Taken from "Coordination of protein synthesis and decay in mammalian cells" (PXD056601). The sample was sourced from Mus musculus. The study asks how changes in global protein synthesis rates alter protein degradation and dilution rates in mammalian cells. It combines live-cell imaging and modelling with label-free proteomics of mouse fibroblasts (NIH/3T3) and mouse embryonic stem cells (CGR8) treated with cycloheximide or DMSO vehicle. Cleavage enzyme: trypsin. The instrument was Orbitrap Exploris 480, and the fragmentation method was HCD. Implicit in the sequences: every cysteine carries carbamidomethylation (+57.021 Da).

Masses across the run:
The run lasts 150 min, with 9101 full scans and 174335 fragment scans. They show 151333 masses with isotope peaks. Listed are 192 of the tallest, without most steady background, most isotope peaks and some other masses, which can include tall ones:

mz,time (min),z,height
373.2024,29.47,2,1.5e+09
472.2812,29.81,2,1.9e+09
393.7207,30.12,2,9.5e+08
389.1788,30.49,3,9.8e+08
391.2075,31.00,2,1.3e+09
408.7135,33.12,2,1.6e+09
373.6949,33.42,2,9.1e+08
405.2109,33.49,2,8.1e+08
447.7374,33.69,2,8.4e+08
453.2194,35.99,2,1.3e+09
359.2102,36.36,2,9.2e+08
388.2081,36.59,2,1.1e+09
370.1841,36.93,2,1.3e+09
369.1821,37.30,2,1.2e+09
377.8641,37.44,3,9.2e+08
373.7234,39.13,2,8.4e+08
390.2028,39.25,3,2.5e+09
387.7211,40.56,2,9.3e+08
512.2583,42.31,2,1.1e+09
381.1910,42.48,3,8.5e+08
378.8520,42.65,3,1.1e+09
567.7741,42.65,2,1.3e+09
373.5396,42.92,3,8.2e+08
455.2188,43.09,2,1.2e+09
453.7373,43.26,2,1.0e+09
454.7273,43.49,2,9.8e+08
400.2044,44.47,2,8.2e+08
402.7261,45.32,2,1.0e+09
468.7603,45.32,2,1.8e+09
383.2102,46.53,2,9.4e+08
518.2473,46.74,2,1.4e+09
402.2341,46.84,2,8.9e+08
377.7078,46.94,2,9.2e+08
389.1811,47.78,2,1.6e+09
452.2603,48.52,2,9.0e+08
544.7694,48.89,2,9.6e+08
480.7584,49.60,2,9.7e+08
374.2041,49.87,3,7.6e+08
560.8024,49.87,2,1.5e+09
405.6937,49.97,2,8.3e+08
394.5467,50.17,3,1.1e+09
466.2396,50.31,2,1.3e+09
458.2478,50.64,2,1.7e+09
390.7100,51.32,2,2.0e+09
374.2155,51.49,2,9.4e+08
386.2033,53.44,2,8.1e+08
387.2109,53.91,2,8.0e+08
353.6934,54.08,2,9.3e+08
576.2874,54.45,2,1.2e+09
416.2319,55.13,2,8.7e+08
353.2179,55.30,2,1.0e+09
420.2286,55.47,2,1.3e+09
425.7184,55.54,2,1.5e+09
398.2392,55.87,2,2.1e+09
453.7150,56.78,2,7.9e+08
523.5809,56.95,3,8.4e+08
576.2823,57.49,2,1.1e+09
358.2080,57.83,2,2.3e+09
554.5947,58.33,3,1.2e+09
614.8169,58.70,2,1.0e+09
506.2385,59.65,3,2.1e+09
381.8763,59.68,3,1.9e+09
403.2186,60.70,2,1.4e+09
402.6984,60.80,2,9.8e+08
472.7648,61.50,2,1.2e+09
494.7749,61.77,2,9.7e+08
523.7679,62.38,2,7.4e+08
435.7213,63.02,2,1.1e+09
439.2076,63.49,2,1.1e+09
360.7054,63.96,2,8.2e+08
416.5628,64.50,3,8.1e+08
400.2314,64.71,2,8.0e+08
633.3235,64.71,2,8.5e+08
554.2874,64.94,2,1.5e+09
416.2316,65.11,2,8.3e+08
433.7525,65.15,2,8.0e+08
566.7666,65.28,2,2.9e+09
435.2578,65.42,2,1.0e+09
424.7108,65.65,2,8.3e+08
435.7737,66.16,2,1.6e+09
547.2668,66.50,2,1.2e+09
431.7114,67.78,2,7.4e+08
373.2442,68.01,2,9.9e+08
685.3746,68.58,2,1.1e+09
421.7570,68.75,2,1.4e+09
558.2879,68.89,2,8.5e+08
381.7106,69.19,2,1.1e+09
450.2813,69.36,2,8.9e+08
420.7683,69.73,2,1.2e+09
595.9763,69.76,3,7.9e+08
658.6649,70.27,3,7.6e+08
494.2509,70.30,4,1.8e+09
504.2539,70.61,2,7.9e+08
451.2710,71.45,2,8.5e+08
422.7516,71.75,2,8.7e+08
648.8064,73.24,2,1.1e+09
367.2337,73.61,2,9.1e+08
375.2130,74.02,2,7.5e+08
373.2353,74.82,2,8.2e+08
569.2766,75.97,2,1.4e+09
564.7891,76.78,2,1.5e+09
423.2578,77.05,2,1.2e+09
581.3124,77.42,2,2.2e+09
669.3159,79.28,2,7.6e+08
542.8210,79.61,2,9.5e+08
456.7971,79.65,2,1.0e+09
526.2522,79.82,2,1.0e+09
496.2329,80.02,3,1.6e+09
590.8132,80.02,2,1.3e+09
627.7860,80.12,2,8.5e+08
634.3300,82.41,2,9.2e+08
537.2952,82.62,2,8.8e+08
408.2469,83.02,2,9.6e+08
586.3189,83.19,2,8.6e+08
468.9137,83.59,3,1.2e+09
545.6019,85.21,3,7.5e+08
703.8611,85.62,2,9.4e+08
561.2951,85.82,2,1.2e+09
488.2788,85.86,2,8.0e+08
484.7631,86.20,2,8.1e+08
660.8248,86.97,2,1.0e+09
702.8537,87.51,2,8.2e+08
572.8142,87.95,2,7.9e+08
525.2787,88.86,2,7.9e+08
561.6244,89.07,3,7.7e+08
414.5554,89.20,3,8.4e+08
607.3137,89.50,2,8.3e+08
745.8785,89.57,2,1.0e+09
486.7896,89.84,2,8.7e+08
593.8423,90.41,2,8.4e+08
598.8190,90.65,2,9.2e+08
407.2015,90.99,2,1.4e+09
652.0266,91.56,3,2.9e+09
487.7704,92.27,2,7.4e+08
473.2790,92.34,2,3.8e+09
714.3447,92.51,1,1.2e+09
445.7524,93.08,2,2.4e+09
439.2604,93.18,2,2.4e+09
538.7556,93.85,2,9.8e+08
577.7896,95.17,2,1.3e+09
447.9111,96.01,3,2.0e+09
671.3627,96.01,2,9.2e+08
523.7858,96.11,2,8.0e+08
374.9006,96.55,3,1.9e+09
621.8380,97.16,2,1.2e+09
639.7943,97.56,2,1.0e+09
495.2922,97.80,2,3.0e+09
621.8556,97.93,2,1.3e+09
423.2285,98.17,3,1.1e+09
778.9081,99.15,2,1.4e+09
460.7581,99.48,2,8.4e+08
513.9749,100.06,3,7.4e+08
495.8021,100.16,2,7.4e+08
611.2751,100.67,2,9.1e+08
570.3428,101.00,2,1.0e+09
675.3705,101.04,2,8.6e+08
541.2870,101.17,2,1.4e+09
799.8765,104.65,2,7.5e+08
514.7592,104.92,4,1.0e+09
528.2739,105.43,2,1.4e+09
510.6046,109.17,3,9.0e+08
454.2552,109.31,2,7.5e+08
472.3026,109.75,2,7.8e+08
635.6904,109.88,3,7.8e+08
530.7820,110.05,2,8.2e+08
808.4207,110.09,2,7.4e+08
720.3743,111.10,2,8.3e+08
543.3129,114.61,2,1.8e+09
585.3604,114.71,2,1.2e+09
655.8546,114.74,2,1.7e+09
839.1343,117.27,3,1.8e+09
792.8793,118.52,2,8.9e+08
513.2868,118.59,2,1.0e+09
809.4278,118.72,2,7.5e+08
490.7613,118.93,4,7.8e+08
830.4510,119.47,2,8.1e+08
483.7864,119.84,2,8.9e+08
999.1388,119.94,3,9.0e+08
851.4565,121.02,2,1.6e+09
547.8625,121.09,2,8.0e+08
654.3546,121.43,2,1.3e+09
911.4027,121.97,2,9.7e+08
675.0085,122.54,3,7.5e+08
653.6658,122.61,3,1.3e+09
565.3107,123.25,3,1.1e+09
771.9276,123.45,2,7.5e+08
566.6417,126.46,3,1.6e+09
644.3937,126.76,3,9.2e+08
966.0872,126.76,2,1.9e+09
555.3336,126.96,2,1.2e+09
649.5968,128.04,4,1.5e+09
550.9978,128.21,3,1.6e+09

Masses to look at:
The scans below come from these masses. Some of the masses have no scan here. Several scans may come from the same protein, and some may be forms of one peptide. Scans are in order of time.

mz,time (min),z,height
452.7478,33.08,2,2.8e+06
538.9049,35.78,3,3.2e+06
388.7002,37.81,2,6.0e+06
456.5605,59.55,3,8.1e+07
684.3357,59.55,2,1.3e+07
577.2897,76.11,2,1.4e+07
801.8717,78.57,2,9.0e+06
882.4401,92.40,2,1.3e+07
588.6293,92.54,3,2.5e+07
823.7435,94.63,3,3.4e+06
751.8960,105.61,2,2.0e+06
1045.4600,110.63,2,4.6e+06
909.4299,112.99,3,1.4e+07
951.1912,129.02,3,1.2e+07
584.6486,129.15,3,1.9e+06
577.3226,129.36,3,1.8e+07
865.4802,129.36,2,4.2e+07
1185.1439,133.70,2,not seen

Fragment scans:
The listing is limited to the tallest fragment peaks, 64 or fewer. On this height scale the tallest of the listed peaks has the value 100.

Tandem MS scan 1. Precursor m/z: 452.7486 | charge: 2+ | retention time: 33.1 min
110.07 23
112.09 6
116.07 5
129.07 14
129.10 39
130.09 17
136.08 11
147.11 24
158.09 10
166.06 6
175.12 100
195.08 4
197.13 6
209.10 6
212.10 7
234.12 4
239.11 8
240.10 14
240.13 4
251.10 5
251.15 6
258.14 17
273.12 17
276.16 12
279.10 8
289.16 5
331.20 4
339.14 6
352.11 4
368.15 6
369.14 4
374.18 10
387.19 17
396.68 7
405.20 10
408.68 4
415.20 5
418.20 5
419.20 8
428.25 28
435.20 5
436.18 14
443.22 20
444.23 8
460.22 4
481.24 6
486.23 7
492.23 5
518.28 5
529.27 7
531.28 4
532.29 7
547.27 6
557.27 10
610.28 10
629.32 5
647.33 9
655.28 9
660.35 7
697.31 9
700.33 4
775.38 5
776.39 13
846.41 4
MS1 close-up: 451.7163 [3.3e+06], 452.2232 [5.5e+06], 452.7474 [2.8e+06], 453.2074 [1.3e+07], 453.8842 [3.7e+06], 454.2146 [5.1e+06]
Labelled peaks: 129.10 is y1-H2O+, 130.09 is y1-NH3+, 136.08 is imm(Y), 147.11 is y1+, 331.20 is y3+, 428.25 is y4+, 444.23 is precursor-NH3++, 460.22 is b4-NH3+, 557.27 is b5-NH3+, 776.39 is y7+
Likeliest peptide: KGYQPPSK
Certainty: 99%
Close rivals: none
Protein: Putative gag-pol protein (gag-pol, Q1W5W7)

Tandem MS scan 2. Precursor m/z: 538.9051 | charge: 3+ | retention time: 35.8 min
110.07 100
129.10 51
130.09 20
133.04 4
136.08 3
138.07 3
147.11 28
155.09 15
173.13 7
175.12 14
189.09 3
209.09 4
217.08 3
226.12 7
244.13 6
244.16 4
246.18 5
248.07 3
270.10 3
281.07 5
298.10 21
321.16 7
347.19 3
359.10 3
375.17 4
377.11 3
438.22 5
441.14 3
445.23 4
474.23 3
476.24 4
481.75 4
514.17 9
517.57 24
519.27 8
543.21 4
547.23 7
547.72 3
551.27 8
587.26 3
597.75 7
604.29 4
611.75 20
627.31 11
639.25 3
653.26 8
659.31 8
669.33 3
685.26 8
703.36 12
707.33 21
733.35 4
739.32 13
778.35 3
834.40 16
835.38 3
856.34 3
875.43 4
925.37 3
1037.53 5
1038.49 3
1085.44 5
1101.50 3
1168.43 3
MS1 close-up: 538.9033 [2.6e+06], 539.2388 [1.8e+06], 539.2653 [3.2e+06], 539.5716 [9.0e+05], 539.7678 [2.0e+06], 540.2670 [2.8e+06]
Labelled peaks: 110.07 is imm(H), 129.10 is y1-H2O+, 130.09 is y1-NH3+, 133.04 is imm(C(cam)), 147.11 is y1+, 189.09 is int(SE-CO), 217.08 is int(SE), 246.18 is y2+, 248.07 is int(CS), 270.10 is a2+, 298.10 is b2+, 377.11 is int(CSE), 445.23 is y7++, 514.17 is b4+, 517.57 is precursor-CH4SO+++, 519.27 is y9-CH4SO++, 547.23 is b9++, 551.27 is y9++, 611.75 is b10++, 627.31 is y11-CH4SO++, 659.31 is y11++, 685.26 is b11++, 707.33 is y12-CH4SO++, 739.32 is y12++, 1037.53 is y9-CH4SO+
Likeliest peptide: HCSEPDRPNEM(ox)VK
Certainty: 99%
Close rivals: none
Protein: Putative gag-pol protein (gag-pol, Q1W5W7)

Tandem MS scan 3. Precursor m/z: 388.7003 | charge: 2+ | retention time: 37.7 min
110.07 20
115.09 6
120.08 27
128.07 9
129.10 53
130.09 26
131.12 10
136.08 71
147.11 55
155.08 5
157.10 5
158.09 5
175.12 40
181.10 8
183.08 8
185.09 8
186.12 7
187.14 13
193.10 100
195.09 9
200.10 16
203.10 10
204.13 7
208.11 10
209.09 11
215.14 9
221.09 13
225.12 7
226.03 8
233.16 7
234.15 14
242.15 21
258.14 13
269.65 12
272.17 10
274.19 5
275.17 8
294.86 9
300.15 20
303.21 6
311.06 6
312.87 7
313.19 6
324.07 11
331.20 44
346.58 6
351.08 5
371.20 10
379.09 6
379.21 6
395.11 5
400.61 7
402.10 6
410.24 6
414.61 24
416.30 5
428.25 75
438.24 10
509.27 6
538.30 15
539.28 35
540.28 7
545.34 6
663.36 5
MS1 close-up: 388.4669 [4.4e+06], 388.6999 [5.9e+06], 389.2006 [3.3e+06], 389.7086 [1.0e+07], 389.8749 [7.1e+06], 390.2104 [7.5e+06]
Against scan 1, this peptide measures about 128.10 Da lighter. The peaks in common include that scan's y1+, y3+ and y4+.
Labelled peaks: 129.10 is y1-H2O+, 130.09 is y1-NH3+, 136.08 is imm(Y), 147.11 is y1+, 157.10 is int(PS-CO), 185.09 is int(PS), 193.10 is a2+, 221.09 is b2+, 234.15 is y2+, 269.65 is y5-H2O++, 313.19 is y3-H2O+, 331.20 is y3+, 410.24 is y4-H2O+, 428.25 is y4+, 538.30 is y5-H2O+, 539.28 is y5-NH3+
Likeliest peptide: GYQPPSK
Certainty: 98%
Close rivals: none
Protein: Putative gag-pol protein (gag-pol, Q1W5W7)

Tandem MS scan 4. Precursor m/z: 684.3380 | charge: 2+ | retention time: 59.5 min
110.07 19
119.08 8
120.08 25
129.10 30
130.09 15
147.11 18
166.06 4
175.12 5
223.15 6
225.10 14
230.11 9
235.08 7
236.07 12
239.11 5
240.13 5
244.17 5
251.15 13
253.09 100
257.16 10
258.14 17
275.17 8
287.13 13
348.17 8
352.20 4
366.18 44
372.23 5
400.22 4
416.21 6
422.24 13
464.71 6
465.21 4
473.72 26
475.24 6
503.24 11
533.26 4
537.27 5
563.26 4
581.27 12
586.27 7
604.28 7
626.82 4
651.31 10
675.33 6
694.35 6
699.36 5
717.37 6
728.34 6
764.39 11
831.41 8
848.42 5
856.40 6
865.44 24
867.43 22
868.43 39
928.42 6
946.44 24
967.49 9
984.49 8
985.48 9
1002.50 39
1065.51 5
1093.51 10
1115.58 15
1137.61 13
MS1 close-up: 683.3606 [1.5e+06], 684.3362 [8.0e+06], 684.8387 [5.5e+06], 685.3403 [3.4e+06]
Labelled peaks: 110.07 is imm(H), 120.08 is imm(F), 129.10 is y1-H2O+, 130.09 is y1-NH3+, 147.11 is y1+, 223.15 is int(HL-CO), 225.10 is a2+, 235.08 is b2-H2O+, 239.11 is int(HT), 251.15 is int(HL), 253.09 is b2+, 257.16 is y2-H2O+, 258.14 is y2-NH3+, 275.17 is y2+, 348.17 is b3-H2O+, 352.20 is int(LHT), 366.18 is b3+, 416.21 is b7++, 422.24 is y3+, 464.71 is b8-H2O++, 465.21 is b8-NH3++, 473.72 is b8++, 475.24 is a4+, 503.24 is b4+, 537.27 is y4+, 586.27 is b5-H2O+, 604.28 is b5+, 626.82 is y10++, 651.31 is y5+, 675.33 is precursor-H2O++, 699.36 is b6-H2O+, 717.37 is b6+, 764.39 is y6+, 831.41 is b7+, 848.42 is y7-NH3+, 865.44 is y7+, 928.42 is b8-H2O+, 946.44 is b8+, 984.49 is y8-H2O+, 985.48 is y8-NH3+, 1002.50 is y8+, 1065.51 is a9+, 1093.51 is b9+, 1115.58 is y9+
Likeliest peptide: DHLHTLNDFQK
Certainty: 99%
Close rivals: none
Protein: Putative gag-pol protein (gag-pol, Q1W5W7)

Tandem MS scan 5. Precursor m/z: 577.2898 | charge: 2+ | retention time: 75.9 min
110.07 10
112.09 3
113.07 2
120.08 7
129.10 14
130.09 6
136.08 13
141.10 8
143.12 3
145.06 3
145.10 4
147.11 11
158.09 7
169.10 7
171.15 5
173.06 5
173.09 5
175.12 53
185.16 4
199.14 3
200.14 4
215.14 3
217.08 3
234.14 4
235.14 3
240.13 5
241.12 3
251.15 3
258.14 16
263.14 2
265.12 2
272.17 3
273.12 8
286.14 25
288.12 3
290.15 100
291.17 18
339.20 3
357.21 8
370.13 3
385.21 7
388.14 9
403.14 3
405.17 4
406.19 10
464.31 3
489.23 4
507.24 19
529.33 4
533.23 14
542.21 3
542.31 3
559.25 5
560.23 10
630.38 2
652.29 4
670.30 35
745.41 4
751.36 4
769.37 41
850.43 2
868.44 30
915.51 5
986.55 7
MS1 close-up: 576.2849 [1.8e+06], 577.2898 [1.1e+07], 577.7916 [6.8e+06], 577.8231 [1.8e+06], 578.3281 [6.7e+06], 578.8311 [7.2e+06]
Labelled peaks: 129.10 is y1-H2O+, 130.09 is y1-NH3+, 136.08 is imm(Y), 145.06 is a2+, 147.11 is y1+, 171.15 is int(VV-CO), 173.06 is b2+, 199.14 is int(VV), 217.08 is int(TD), 234.14 is y2+, 235.14 is int(VY-CO), 258.14 is a3+, 263.14 is int(VY), 265.12 is int(YT), 286.14 is b3+, 291.17 is y3+, 357.21 is a4+, 385.21 is b4+, 406.19 is y4+, 489.23 is y5-H2O+, 507.24 is y5+, 652.29 is y6-H2O+, 670.30 is y6+, 751.36 is y7-H2O+, 769.37 is y7+, 850.43 is y8-H2O+, 868.44 is y8+
Likeliest peptide: N(deam)GIVVYTDGSK
Certainty: 99%
Close rivals: none
Protein: Putative gag-pol protein (gag-pol, Q1W5W7)

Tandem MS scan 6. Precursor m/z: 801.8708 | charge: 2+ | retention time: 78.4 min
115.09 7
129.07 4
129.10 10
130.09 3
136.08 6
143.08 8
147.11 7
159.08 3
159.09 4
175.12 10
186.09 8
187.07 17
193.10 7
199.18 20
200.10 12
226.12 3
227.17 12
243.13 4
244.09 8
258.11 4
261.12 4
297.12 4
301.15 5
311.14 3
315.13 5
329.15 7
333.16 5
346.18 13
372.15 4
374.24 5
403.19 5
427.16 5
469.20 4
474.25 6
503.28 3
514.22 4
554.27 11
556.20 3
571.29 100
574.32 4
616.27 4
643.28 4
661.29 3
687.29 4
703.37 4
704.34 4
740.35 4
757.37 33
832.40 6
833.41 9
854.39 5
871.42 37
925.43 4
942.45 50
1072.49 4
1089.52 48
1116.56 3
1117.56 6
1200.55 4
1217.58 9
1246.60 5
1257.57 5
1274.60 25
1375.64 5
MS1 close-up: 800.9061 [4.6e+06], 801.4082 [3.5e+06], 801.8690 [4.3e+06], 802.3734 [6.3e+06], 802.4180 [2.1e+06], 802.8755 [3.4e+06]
Labelled peaks: 115.09 is a2+, 129.07 is int(AG), 143.08 is b2+, 159.08 is int(GE-CO), 159.09 is imm(W), 175.12 is y1+, 186.09 is int(GQ), 187.07 is int(GE), 200.10 is b3+, 226.12 is int(PQ), 244.09 is int(GEG), 258.11 is int(AGE), 297.12 is int(EGQ-H2O), 311.14 is b4-H2O+, 315.13 is int(EGQ), 329.15 is b4+, 333.16 is int(GQF), 346.18 is y3+, 372.15 is int(GEGQ), 474.25 is y4+, 514.22 is b6+, 554.27 is y5-NH3+, 571.29 is y5+, 643.28 is b7-H2O+, 661.29 is b7+, 740.35 is y6-NH3+, 757.37 is y6+, 854.39 is y7-NH3+, 871.42 is y7+, 925.43 is y8-NH3+, 942.45 is y8+, 1072.49 is y9-NH3+, 1089.52 is y9+, 1200.55 is y10-NH3+, 1217.58 is y10+, 1257.57 is b12+, 1274.60 is y11+
Likeliest peptide: AAGEGQFANWPQGNR
Certainty: 99%
Close rivals: none
Protein: Putative gag-pol protein (gag-pol, Q1W5W7)
Further peaks fit a co-eluting peptide: LLEEGNIEEAEVQK, 2+, precursor 800.91. Ions: 147.11 is y1+, 227.17 is b2+, 374.24 is y3+, 503.28 is y4+, 574.32 is y5+, 832.40 is y7+, 1116.56 is y10+

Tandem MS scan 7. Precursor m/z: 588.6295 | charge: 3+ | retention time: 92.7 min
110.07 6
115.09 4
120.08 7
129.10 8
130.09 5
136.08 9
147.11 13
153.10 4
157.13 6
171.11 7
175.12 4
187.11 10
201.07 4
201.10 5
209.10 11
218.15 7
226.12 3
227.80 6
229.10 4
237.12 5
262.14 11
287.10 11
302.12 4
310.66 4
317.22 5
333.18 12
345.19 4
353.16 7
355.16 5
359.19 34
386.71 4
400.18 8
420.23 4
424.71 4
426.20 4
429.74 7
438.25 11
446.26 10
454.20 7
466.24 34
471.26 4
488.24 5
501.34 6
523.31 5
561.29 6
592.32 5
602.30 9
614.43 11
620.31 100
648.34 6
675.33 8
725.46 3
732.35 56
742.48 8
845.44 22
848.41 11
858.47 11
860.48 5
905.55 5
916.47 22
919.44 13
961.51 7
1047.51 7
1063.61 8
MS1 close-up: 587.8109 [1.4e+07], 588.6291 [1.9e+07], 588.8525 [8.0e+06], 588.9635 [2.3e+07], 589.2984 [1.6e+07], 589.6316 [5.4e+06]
Labelled peaks: 110.07 is imm(H), 129.10 is y1-H2O+, 130.09 is y1-NH3+, 147.11 is y1+, 201.10 is int(PM-CO), 209.10 is b2+, 229.10 is int(PM), 262.14 is y2+, 287.10 is int(GND), 310.66 is b7++, 333.18 is y3+, 353.16 is b4+, 359.19 is b8++, 400.18 is int(LGND), 424.71 is b9++, 438.25 is a5+, 446.26 is y4+, 466.24 is b5+, 561.29 is y5+, 592.32 is a7+, 602.30 is b13++, 620.31 is b7+, 675.33 is y6+, 732.35 is y7+, 845.44 is y8+, 848.41 is b9+, 916.47 is y9+, 919.44 is b10+, 1047.51 is y10+
Likeliest peptide: AHSGLPGPMALGNDLADK
Certainty: 99%
Close rivals: none
Protein: Putative gag-pol protein (gag-pol, Q1W5W7)
Further peaks fit a co-eluting peptide: IGTYQLAIVAK, 2+, precursor 588.85. Ions: 171.11 is b2+, 218.15 is y2+, 317.22 is y3+, 501.34 is y5+, 614.43 is y6+, 742.48 is y7+, 905.55 is y8+, 1063.61 is y10+

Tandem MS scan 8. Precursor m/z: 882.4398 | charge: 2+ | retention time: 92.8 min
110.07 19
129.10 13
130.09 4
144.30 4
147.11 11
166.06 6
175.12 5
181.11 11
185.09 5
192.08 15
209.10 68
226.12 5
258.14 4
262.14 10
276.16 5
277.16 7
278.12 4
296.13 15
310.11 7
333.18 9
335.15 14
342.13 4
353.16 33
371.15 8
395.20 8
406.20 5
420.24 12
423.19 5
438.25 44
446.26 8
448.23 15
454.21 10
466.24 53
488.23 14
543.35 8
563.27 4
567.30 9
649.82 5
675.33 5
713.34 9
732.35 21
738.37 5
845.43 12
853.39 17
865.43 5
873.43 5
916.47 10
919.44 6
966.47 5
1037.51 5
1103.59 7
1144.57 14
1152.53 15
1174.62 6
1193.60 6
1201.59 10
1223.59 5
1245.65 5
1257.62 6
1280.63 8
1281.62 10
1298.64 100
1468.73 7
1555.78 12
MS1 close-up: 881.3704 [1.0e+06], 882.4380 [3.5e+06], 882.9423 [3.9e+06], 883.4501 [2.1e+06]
The same neutral mass as scan 7, in a different charge state and at about the same time. Shared peaks include that scan's y1+, y2+, y3+, y4+, y6+, y7+, y8+ and y9+.
Labelled peaks: 110.07 is imm(H), 129.10 is y1-H2O+, 130.09 is y1-NH3+, 147.11 is y1+, 181.11 is a2+, 209.10 is b2+, 258.14 is int(SGL), 262.14 is y2+, 278.12 is b3-H2O+, 296.13 is b3+, 333.18 is y3+, 335.15 is b4-H2O+, 353.16 is b4+, 395.20 is int(HSGL), 438.25 is a5+, 446.26 is y4+, 448.23 is b5-H2O+, 454.21 is int(PGPMA), 466.24 is b5+, 567.30 is int(PGPMAL), 649.82 is y13++, 675.33 is y6+, 732.35 is y7+, 845.43 is y8+, 873.43 is precursor-H2O++, 916.47 is y9+, 919.44 is b10+, 1144.57 is y11+, 1201.59 is y12+, 1280.63 is y13-H2O+, 1281.62 is y13-NH3+, 1298.64 is y13+, 1555.78 is y16+
Likeliest peptide: AHSGLPGPMALGNDLADK
Certainty: 99%
Close rivals: none
Protein: Putative gag-pol protein (gag-pol, Q1W5W7)

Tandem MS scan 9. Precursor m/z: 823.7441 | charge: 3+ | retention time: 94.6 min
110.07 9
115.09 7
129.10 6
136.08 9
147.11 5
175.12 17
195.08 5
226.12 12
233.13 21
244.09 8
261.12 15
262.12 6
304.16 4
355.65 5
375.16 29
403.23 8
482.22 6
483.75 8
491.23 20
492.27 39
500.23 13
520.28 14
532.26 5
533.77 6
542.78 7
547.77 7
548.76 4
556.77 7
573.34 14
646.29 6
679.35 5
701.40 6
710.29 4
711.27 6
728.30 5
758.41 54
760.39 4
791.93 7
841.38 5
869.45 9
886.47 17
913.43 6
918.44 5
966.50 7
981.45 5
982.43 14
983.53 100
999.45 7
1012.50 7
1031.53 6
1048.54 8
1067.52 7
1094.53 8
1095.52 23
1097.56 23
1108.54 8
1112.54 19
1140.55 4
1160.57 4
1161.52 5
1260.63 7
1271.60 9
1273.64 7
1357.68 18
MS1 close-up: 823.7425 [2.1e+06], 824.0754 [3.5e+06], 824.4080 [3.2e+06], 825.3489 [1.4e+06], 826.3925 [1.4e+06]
Labelled peaks: 110.07 is imm(H), 136.08 is imm(Y), 175.12 is y1+, 226.12 is int(PQ), 233.13 is int(PY-CO), 261.12 is int(PY), 304.16 is y2+, 355.65 is b6-H2O++, 375.16 is int(PYN), 403.23 is y3+, 483.75 is y9-NH3++, 491.23 is b9-H2O++, 492.27 is y9++, 500.23 is b9++, 547.77 is b10-H2O++, 556.77 is b10++, 573.34 is y5+, 679.35 is y12++, 701.40 is y6+, 710.29 is b6-H2O+, 711.27 is b6-NH3+, 728.30 is b6+, 758.41 is y7+, 841.38 is b7+, 869.45 is y8-NH3+, 886.47 is y8+, 966.50 is y9-NH3+, 981.45 is b9-H2O+, 982.43 is b9-NH3+, 983.53 is y9+, 999.45 is b9+, 1031.53 is y19-NH3++, 1048.54 is b10-CH4SO+, 1094.53 is b10-H2O+, 1095.52 is b10-NH3+, 1097.56 is y10+, 1112.54 is b10+, 1260.63 is y11+, 1357.68 is y12+
Likeliest peptide: QM(ox)DVTHLTGLPYNPQGQGIVER
Certainty: 99%
Close rivals: none
Protein: Putative gag-pol protein (gag-pol, Q1W5W7)

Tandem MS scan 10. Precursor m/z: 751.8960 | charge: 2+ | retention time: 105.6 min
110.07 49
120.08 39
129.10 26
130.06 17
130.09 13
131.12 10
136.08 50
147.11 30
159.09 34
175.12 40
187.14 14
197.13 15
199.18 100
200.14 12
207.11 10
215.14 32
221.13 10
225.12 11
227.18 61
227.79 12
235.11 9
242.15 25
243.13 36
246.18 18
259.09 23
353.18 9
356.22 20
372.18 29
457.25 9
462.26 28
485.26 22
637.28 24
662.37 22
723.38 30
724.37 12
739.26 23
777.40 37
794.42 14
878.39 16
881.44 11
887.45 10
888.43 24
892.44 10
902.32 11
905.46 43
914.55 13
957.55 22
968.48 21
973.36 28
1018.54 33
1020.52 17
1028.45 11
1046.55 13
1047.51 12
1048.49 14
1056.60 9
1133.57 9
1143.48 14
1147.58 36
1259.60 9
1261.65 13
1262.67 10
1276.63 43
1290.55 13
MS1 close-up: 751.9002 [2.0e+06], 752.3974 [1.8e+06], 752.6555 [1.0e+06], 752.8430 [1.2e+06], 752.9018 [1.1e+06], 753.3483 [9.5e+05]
Labelled peaks: 129.10 is y1-H2O+, 130.09 is y1-NH3+, 147.11 is y1+, 199.18 is a2+, 227.18 is b2+, 246.18 is y2+, 356.22 is b3+, 372.18 is int(LEE), 462.26 is y4+, 485.26 is b4+, 662.37 is y6+, 777.40 is y7+, 887.45 is y8-H2O+, 888.43 is y8-NH3+, 905.46 is y8+, 1018.54 is y9+, 1147.58 is y10+, 1259.60 is y11-NH3+, 1276.63 is y11+
Likeliest peptide: ILEEIQDSLSEVK
Certainty: 90%
Close rivals: none
Protein: Putative gag-pol protein (gag-pol, Q1W5W7)
Further peaks fit a co-eluting peptide: ITFDDYIACCVK, 2+, precursor 752.84. Ions: 215.14 is b2+, 637.28 is y5+, 1028.45 is y8+, 1143.48 is y9+, 1290.55 is y10+

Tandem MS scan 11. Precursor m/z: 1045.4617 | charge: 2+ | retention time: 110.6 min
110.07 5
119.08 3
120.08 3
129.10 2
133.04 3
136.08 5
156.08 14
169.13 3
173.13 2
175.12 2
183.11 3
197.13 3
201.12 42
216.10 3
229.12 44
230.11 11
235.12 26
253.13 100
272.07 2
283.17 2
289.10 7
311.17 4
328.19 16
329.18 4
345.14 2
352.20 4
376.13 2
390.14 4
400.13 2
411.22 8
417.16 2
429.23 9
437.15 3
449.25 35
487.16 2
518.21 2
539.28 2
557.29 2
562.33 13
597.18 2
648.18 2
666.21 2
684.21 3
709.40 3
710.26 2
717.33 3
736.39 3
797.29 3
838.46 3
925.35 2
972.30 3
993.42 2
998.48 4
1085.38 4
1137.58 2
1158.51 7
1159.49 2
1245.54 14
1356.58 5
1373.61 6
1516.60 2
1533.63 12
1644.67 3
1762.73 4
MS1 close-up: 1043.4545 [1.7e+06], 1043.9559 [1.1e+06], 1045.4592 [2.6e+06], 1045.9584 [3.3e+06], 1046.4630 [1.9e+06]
Labelled peaks: 110.07 is imm(H), 120.08 is imm(F), 133.04 is imm(C(cam)), 156.08 is y1+, 169.13 is int(PV-CO), 197.13 is int(PV), 201.12 is a2+, 216.10 is int(QS), 229.12 is b2+, 230.11 is int(TQ), 235.12 is y2-H2O+, 253.13 is y2+, 289.10 is int(QC), 311.17 is int(VTQ-H2O), 328.19 is b3+, 329.18 is int(VTQ), 352.20 is y3+, 376.13 is int(CQS), 390.14 is int(TQC), 411.22 is b4-H2O+, 417.16 is int(QCQ), 429.23 is b4+, 437.15 is int(CEF), 449.25 is y4+, 518.21 is int(TQCQ), 539.28 is b5-H2O+, 557.29 is b5+, 562.33 is y5+, 597.18 is int(CCEF), 709.40 is y6+, 717.33 is b6+, 998.48 is y8+, 1158.51 is y9+, 1245.54 is y10+, 1356.58 is y11-NH3+, 1373.61 is y11+, 1516.60 is y12-NH3+, 1533.63 is y12+, 1644.67 is y13-NH3+, 1762.73 is y14+
Likeliest peptide: DIVTQCQSCCEFLPVPH
Certainty: 99%
Close rivals: none
Protein: Putative gag-pol protein (gag-pol, Q1W5W7)

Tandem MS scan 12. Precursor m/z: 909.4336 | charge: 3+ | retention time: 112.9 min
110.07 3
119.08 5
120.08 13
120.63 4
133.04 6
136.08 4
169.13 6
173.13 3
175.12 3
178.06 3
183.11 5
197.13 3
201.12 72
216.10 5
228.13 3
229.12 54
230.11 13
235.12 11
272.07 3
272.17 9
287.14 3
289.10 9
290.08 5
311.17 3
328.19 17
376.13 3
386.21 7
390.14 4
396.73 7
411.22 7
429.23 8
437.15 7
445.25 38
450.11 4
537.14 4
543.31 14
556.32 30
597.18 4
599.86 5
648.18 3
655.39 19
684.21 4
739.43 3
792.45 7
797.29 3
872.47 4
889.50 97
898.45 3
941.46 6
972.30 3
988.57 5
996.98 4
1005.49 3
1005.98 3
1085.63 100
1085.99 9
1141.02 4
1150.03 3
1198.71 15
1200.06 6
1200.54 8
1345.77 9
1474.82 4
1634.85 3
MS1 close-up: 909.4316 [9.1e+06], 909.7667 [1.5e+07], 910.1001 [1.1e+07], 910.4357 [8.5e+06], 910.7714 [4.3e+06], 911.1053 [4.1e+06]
Against scan 11, the neutral mass is about 636.37 Da heavier. Recurring here: scan 11's b2+, b3+ and b4+. Shifted by that mass: scan 11's y1+ to 792.45 (y7+ here), y2+ to 889.50 (y8+ here), y3+ to 988.57 (y9+ here), y4+ to 1085.63 (y10+ here), y5+ to 1198.71 (y11+ here).
Labelled peaks: 110.07 is imm(H), 120.08 is imm(F), 133.04 is imm(C(cam)), 169.13 is int(PV-CO), 175.12 is y1+, 197.13 is int(PV), 201.12 is a2+, 216.10 is int(QS), 228.13 is int(IN), 229.12 is b2+, 230.11 is int(TQ), 235.12 is int(PH), 272.07 is int(CE-H2O), 272.17 is y2+, 289.10 is int(QC), 290.08 is int(CE), 328.19 is b3+, 376.13 is int(CQS), 386.21 is y3+, 390.14 is int(TQC), 396.73 is y7++, 411.22 is b4-H2O+, 429.23 is b4+, 437.15 is int(CEF), 445.25 is y8++, 450.11 is int(CCE), 537.14 is int(SCCE), 543.31 is y10++, 556.32 is y5+, 597.18 is int(CCEF), 599.86 is y11++, 655.39 is y6+, 792.45 is y7+, 872.47 is y8-NH3+, 889.50 is y8+, 941.46 is y16++, 988.57 is y9+, 996.98 is y17-NH3++, 1005.49 is y17++, 1085.63 is y10+, 1085.99 is b18++, 1141.02 is y19-NH3++, 1198.71 is y11+, 1200.06 is y20++, 1345.77 is y12+, 1474.82 is y13+, 1634.85 is y14+
Likeliest peptide: DIVTQCQSCCEFLPVPHVGINPR
Certainty: 99%
Close rivals: none
Protein: Putative gag-pol protein (gag-pol, Q1W5W7)

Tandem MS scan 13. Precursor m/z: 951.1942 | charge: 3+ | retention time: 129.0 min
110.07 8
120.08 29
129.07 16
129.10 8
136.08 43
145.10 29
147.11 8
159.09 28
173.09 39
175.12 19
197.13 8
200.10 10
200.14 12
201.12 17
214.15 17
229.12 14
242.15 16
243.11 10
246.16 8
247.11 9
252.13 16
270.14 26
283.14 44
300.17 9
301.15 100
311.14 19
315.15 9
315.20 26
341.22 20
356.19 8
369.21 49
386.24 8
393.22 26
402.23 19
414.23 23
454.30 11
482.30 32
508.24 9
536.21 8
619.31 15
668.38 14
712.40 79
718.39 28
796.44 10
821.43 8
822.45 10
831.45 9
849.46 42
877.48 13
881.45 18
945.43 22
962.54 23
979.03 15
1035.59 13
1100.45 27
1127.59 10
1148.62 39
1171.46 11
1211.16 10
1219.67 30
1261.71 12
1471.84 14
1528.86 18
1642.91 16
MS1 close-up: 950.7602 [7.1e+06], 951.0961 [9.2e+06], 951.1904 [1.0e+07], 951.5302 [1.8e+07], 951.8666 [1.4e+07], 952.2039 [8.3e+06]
Labelled peaks: 110.07 is imm(H), 129.10 is y1-H2O+, 145.10 is a2+, 147.11 is y1+, 159.09 is imm(W), 173.09 is b2+, 200.10 is int(AQ), 200.14 is y2-H2O+, 201.12 is y2-NH3+, 242.15 is y5-H2O++, 243.11 is int(QN), 252.13 is int(PTA-H2O), 270.14 is int(PTA), 283.14 is b3-H2O+, 300.17 is int(LW), 301.15 is b3+, 315.15 is int(WQ), 315.20 is y3+, 369.21 is int(PTAV), 386.24 is a4+, 402.23 is y4+, 414.23 is b4+, 482.30 is int(PTAVL), 668.38 is int(PTAVLW), 712.40 is y7+, 831.45 is y8-H2O+, 849.46 is y8+, 962.54 is y9+, 979.03 is y17++, 1148.62 is y10+, 1211.16 is y22-NH3++, 1219.67 is y22++, 1261.71 is y11+, 1471.84 is y13+, 1528.86 is y14+, 1642.91 is y15+
Likeliest peptide: TAQLPTAVLWQNGPLLWIHPNVSPAK
Certainty: 99%
Close rivals: none
Protein: Putative gag-pol protein (gag-pol, Q1W5W7)

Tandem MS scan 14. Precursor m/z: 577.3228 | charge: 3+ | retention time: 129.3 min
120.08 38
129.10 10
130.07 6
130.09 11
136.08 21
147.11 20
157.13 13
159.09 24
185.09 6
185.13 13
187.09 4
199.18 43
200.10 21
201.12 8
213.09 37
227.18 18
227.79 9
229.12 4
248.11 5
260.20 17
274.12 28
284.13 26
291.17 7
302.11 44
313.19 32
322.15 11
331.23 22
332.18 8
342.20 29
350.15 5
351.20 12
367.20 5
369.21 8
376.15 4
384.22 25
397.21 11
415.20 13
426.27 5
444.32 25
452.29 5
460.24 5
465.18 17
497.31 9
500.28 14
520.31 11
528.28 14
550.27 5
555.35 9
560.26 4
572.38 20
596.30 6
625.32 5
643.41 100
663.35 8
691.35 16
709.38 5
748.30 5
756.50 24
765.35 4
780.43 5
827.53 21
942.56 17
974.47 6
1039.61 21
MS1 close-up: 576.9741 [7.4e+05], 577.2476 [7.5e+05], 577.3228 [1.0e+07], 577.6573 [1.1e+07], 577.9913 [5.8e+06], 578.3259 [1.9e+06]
Labelled peaks: 129.10 is y1-H2O+, 130.09 is y1-NH3+, 136.08 is imm(Y), 147.11 is y1+, 157.13 is int(AI-CO), 159.09 is imm(W), 185.09 is int(PD-CO), 185.13 is int(AI), 199.18 is a2+, 200.10 is int(AQ), 201.12 is int(ID-CO), 213.09 is int(PD), 227.18 is b2+, 229.12 is int(ID), 260.20 is y2+, 274.12 is int(DW-CO), 302.11 is int(DW), 313.19 is int(IAQ), 322.15 is int(WY-CO), 331.23 is y3+, 342.20 is b3+, 350.15 is int(WY), 376.15 is int(YPD), 384.22 is int(AIAQ), 415.20 is int(IDW), 426.27 is int(IAQL), 444.32 is y4+, 465.18 is int(DWY), 500.28 is a4+, 520.31 is y10++, 528.28 is b4+, 555.35 is y5-NH3+, 572.38 is y5+, 596.30 is int(PDAIAQ), 643.41 is y6+, 663.35 is a5+, 691.35 is b5+, 756.50 is y7+, 827.53 is y8+, 942.56 is y9+, 974.47 is b8+, 1039.61 is y10+
Likeliest peptide: IIDWYPDAIAQLALK
Certainty: 99%
Close rivals: none
Protein: Putative gag-pol protein (gag-pol, Q1W5W7)

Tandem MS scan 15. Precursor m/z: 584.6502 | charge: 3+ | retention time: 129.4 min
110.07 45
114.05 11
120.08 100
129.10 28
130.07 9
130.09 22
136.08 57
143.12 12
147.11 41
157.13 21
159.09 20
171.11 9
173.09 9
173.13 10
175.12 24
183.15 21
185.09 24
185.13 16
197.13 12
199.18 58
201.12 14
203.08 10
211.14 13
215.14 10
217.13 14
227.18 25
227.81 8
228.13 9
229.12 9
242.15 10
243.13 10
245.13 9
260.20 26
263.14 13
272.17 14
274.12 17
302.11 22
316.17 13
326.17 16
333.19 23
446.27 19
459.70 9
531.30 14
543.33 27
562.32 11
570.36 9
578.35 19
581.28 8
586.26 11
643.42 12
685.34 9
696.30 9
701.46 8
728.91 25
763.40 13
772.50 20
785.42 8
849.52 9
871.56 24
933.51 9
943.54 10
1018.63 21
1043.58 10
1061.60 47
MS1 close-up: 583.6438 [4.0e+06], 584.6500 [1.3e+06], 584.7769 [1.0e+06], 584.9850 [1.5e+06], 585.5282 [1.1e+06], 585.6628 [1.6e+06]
Labelled peaks: 129.10 is y1-H2O+, 130.09 is y1-NH3+, 136.08 is imm(Y), 147.11 is y1+, 159.09 is imm(W), 199.18 is a2+, 227.18 is b2+, 260.20 is y2+, 531.30 is y10++, 643.42 is y6+, 763.40 is y13++, 1043.58 is y10-H2O+, 1061.60 is y10+
Likeliest peptide: IIDWYPDAIAQLALK and a sodium ion in place of a proton (+21.982 Da), position not fixed by the fragments
Certainty: 40%
Close rivals: none
Protein: Putative gag-pol protein (gag-pol, Q1W5W7), if the peptide is right

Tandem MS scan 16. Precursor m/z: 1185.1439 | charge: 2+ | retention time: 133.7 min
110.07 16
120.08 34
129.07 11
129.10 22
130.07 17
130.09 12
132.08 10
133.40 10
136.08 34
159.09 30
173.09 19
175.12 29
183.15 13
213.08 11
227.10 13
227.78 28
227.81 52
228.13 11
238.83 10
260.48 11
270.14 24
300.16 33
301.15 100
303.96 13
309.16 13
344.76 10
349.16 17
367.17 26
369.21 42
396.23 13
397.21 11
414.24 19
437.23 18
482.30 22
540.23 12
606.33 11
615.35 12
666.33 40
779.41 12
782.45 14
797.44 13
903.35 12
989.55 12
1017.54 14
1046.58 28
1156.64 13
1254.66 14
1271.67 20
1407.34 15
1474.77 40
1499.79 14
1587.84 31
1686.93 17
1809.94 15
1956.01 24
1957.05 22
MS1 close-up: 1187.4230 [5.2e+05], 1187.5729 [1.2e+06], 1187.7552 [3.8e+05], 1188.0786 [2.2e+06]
Against scan 13, the neutral mass is about 482.29 Da lighter. Recurring here: scan 13's b2+, b3+ and b4+. Moved by the same mass: that scan's y8+ to 367.17 (y3+ here), y10+ to 666.33 (y5+ here), y11+ to 779.41 (y6+ here), y13+ to 989.55 (y8+ here), y14+ to 1046.58 (y9+ here).
Labelled peaks: 110.07 is imm(H), 159.09 is imm(W), 173.09 is b2+, 213.08 is y2-NH3+, 270.14 is int(PTA), 301.15 is b3+, 349.16 is y3-H2O+, 367.17 is y3+, 369.21 is int(PTAV), 396.23 is b4-H2O+, 397.21 is b4-NH3+, 414.24 is b4+, 437.23 is int(WIH), 666.33 is y5+, 779.41 is y6+, 782.45 is b8+, 989.55 is y8+, 1046.58 is y9+, 1271.67 is y11-NH3+, 1474.77 is y12+, 1587.84 is y13+, 1686.93 is y14+
Likeliest peptide: TAQLPTAVLWQNGPLLWIHPN
Certainty: 99%
Close rivals: none
Protein: Putative gag-pol protein (gag-pol, Q1W5W7)

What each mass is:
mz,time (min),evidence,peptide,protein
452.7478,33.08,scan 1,KGYQPPSK,gag-pol
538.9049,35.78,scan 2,HCSEPDRPNEM(ox)VK,gag-pol
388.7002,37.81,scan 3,GYQPPSK,gag-pol
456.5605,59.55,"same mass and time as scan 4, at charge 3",DHLHTLNDFQK,gag-pol
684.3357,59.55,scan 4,DHLHTLNDFQK,gag-pol
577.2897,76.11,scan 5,N(deam)GIVVYTDGSK,gag-pol
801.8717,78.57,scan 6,AAGEGQFANWPQGNR,gag-pol
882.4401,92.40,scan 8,AHSGLPGPMALGNDLADK,gag-pol
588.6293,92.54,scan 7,AHSGLPGPMALGNDLADK,gag-pol
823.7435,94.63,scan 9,QM(ox)DVTHLTGLPYNPQGQGIVER,gag-pol
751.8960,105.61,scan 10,ILEEIQDSLSEVK,gag-pol
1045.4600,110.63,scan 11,DIVTQCQSCCEFLPVPH,gag-pol
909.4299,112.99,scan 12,DIVTQCQSCCEFLPVPHVGINPR,gag-pol
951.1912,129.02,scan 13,TAQLPTAVLWQNGPLLWIHPNVSPAK,gag-pol
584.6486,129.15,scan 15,IIDWYPDAIAQLALK with a sodium ion in place of a proton (+21.982 Da); the site is not settled (only a guess),"gag-pol, if the peptide is right"
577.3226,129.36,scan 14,IIDWYPDAIAQLALK,gag-pol
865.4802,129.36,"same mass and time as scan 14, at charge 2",IIDWYPDAIAQLALK,gag-pol
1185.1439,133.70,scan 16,TAQLPTAVLWQNGPLLWIHPN,gag-pol

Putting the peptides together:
- Scans 1, 2, 3, 4, 5, 6, 7, 8, 9, 10, 11, 12, 13, 14 and 16: 14 peptides of Putative gag-pol protein (gag-pol, Q1W5W7). These scans cover residues 34-46, 122-129, 141-155, 427-437, 511-551, 628-638, 732-749, 792-814, 898-919 and 971-983 of its 1067 residues. Scan 15 may belong here too.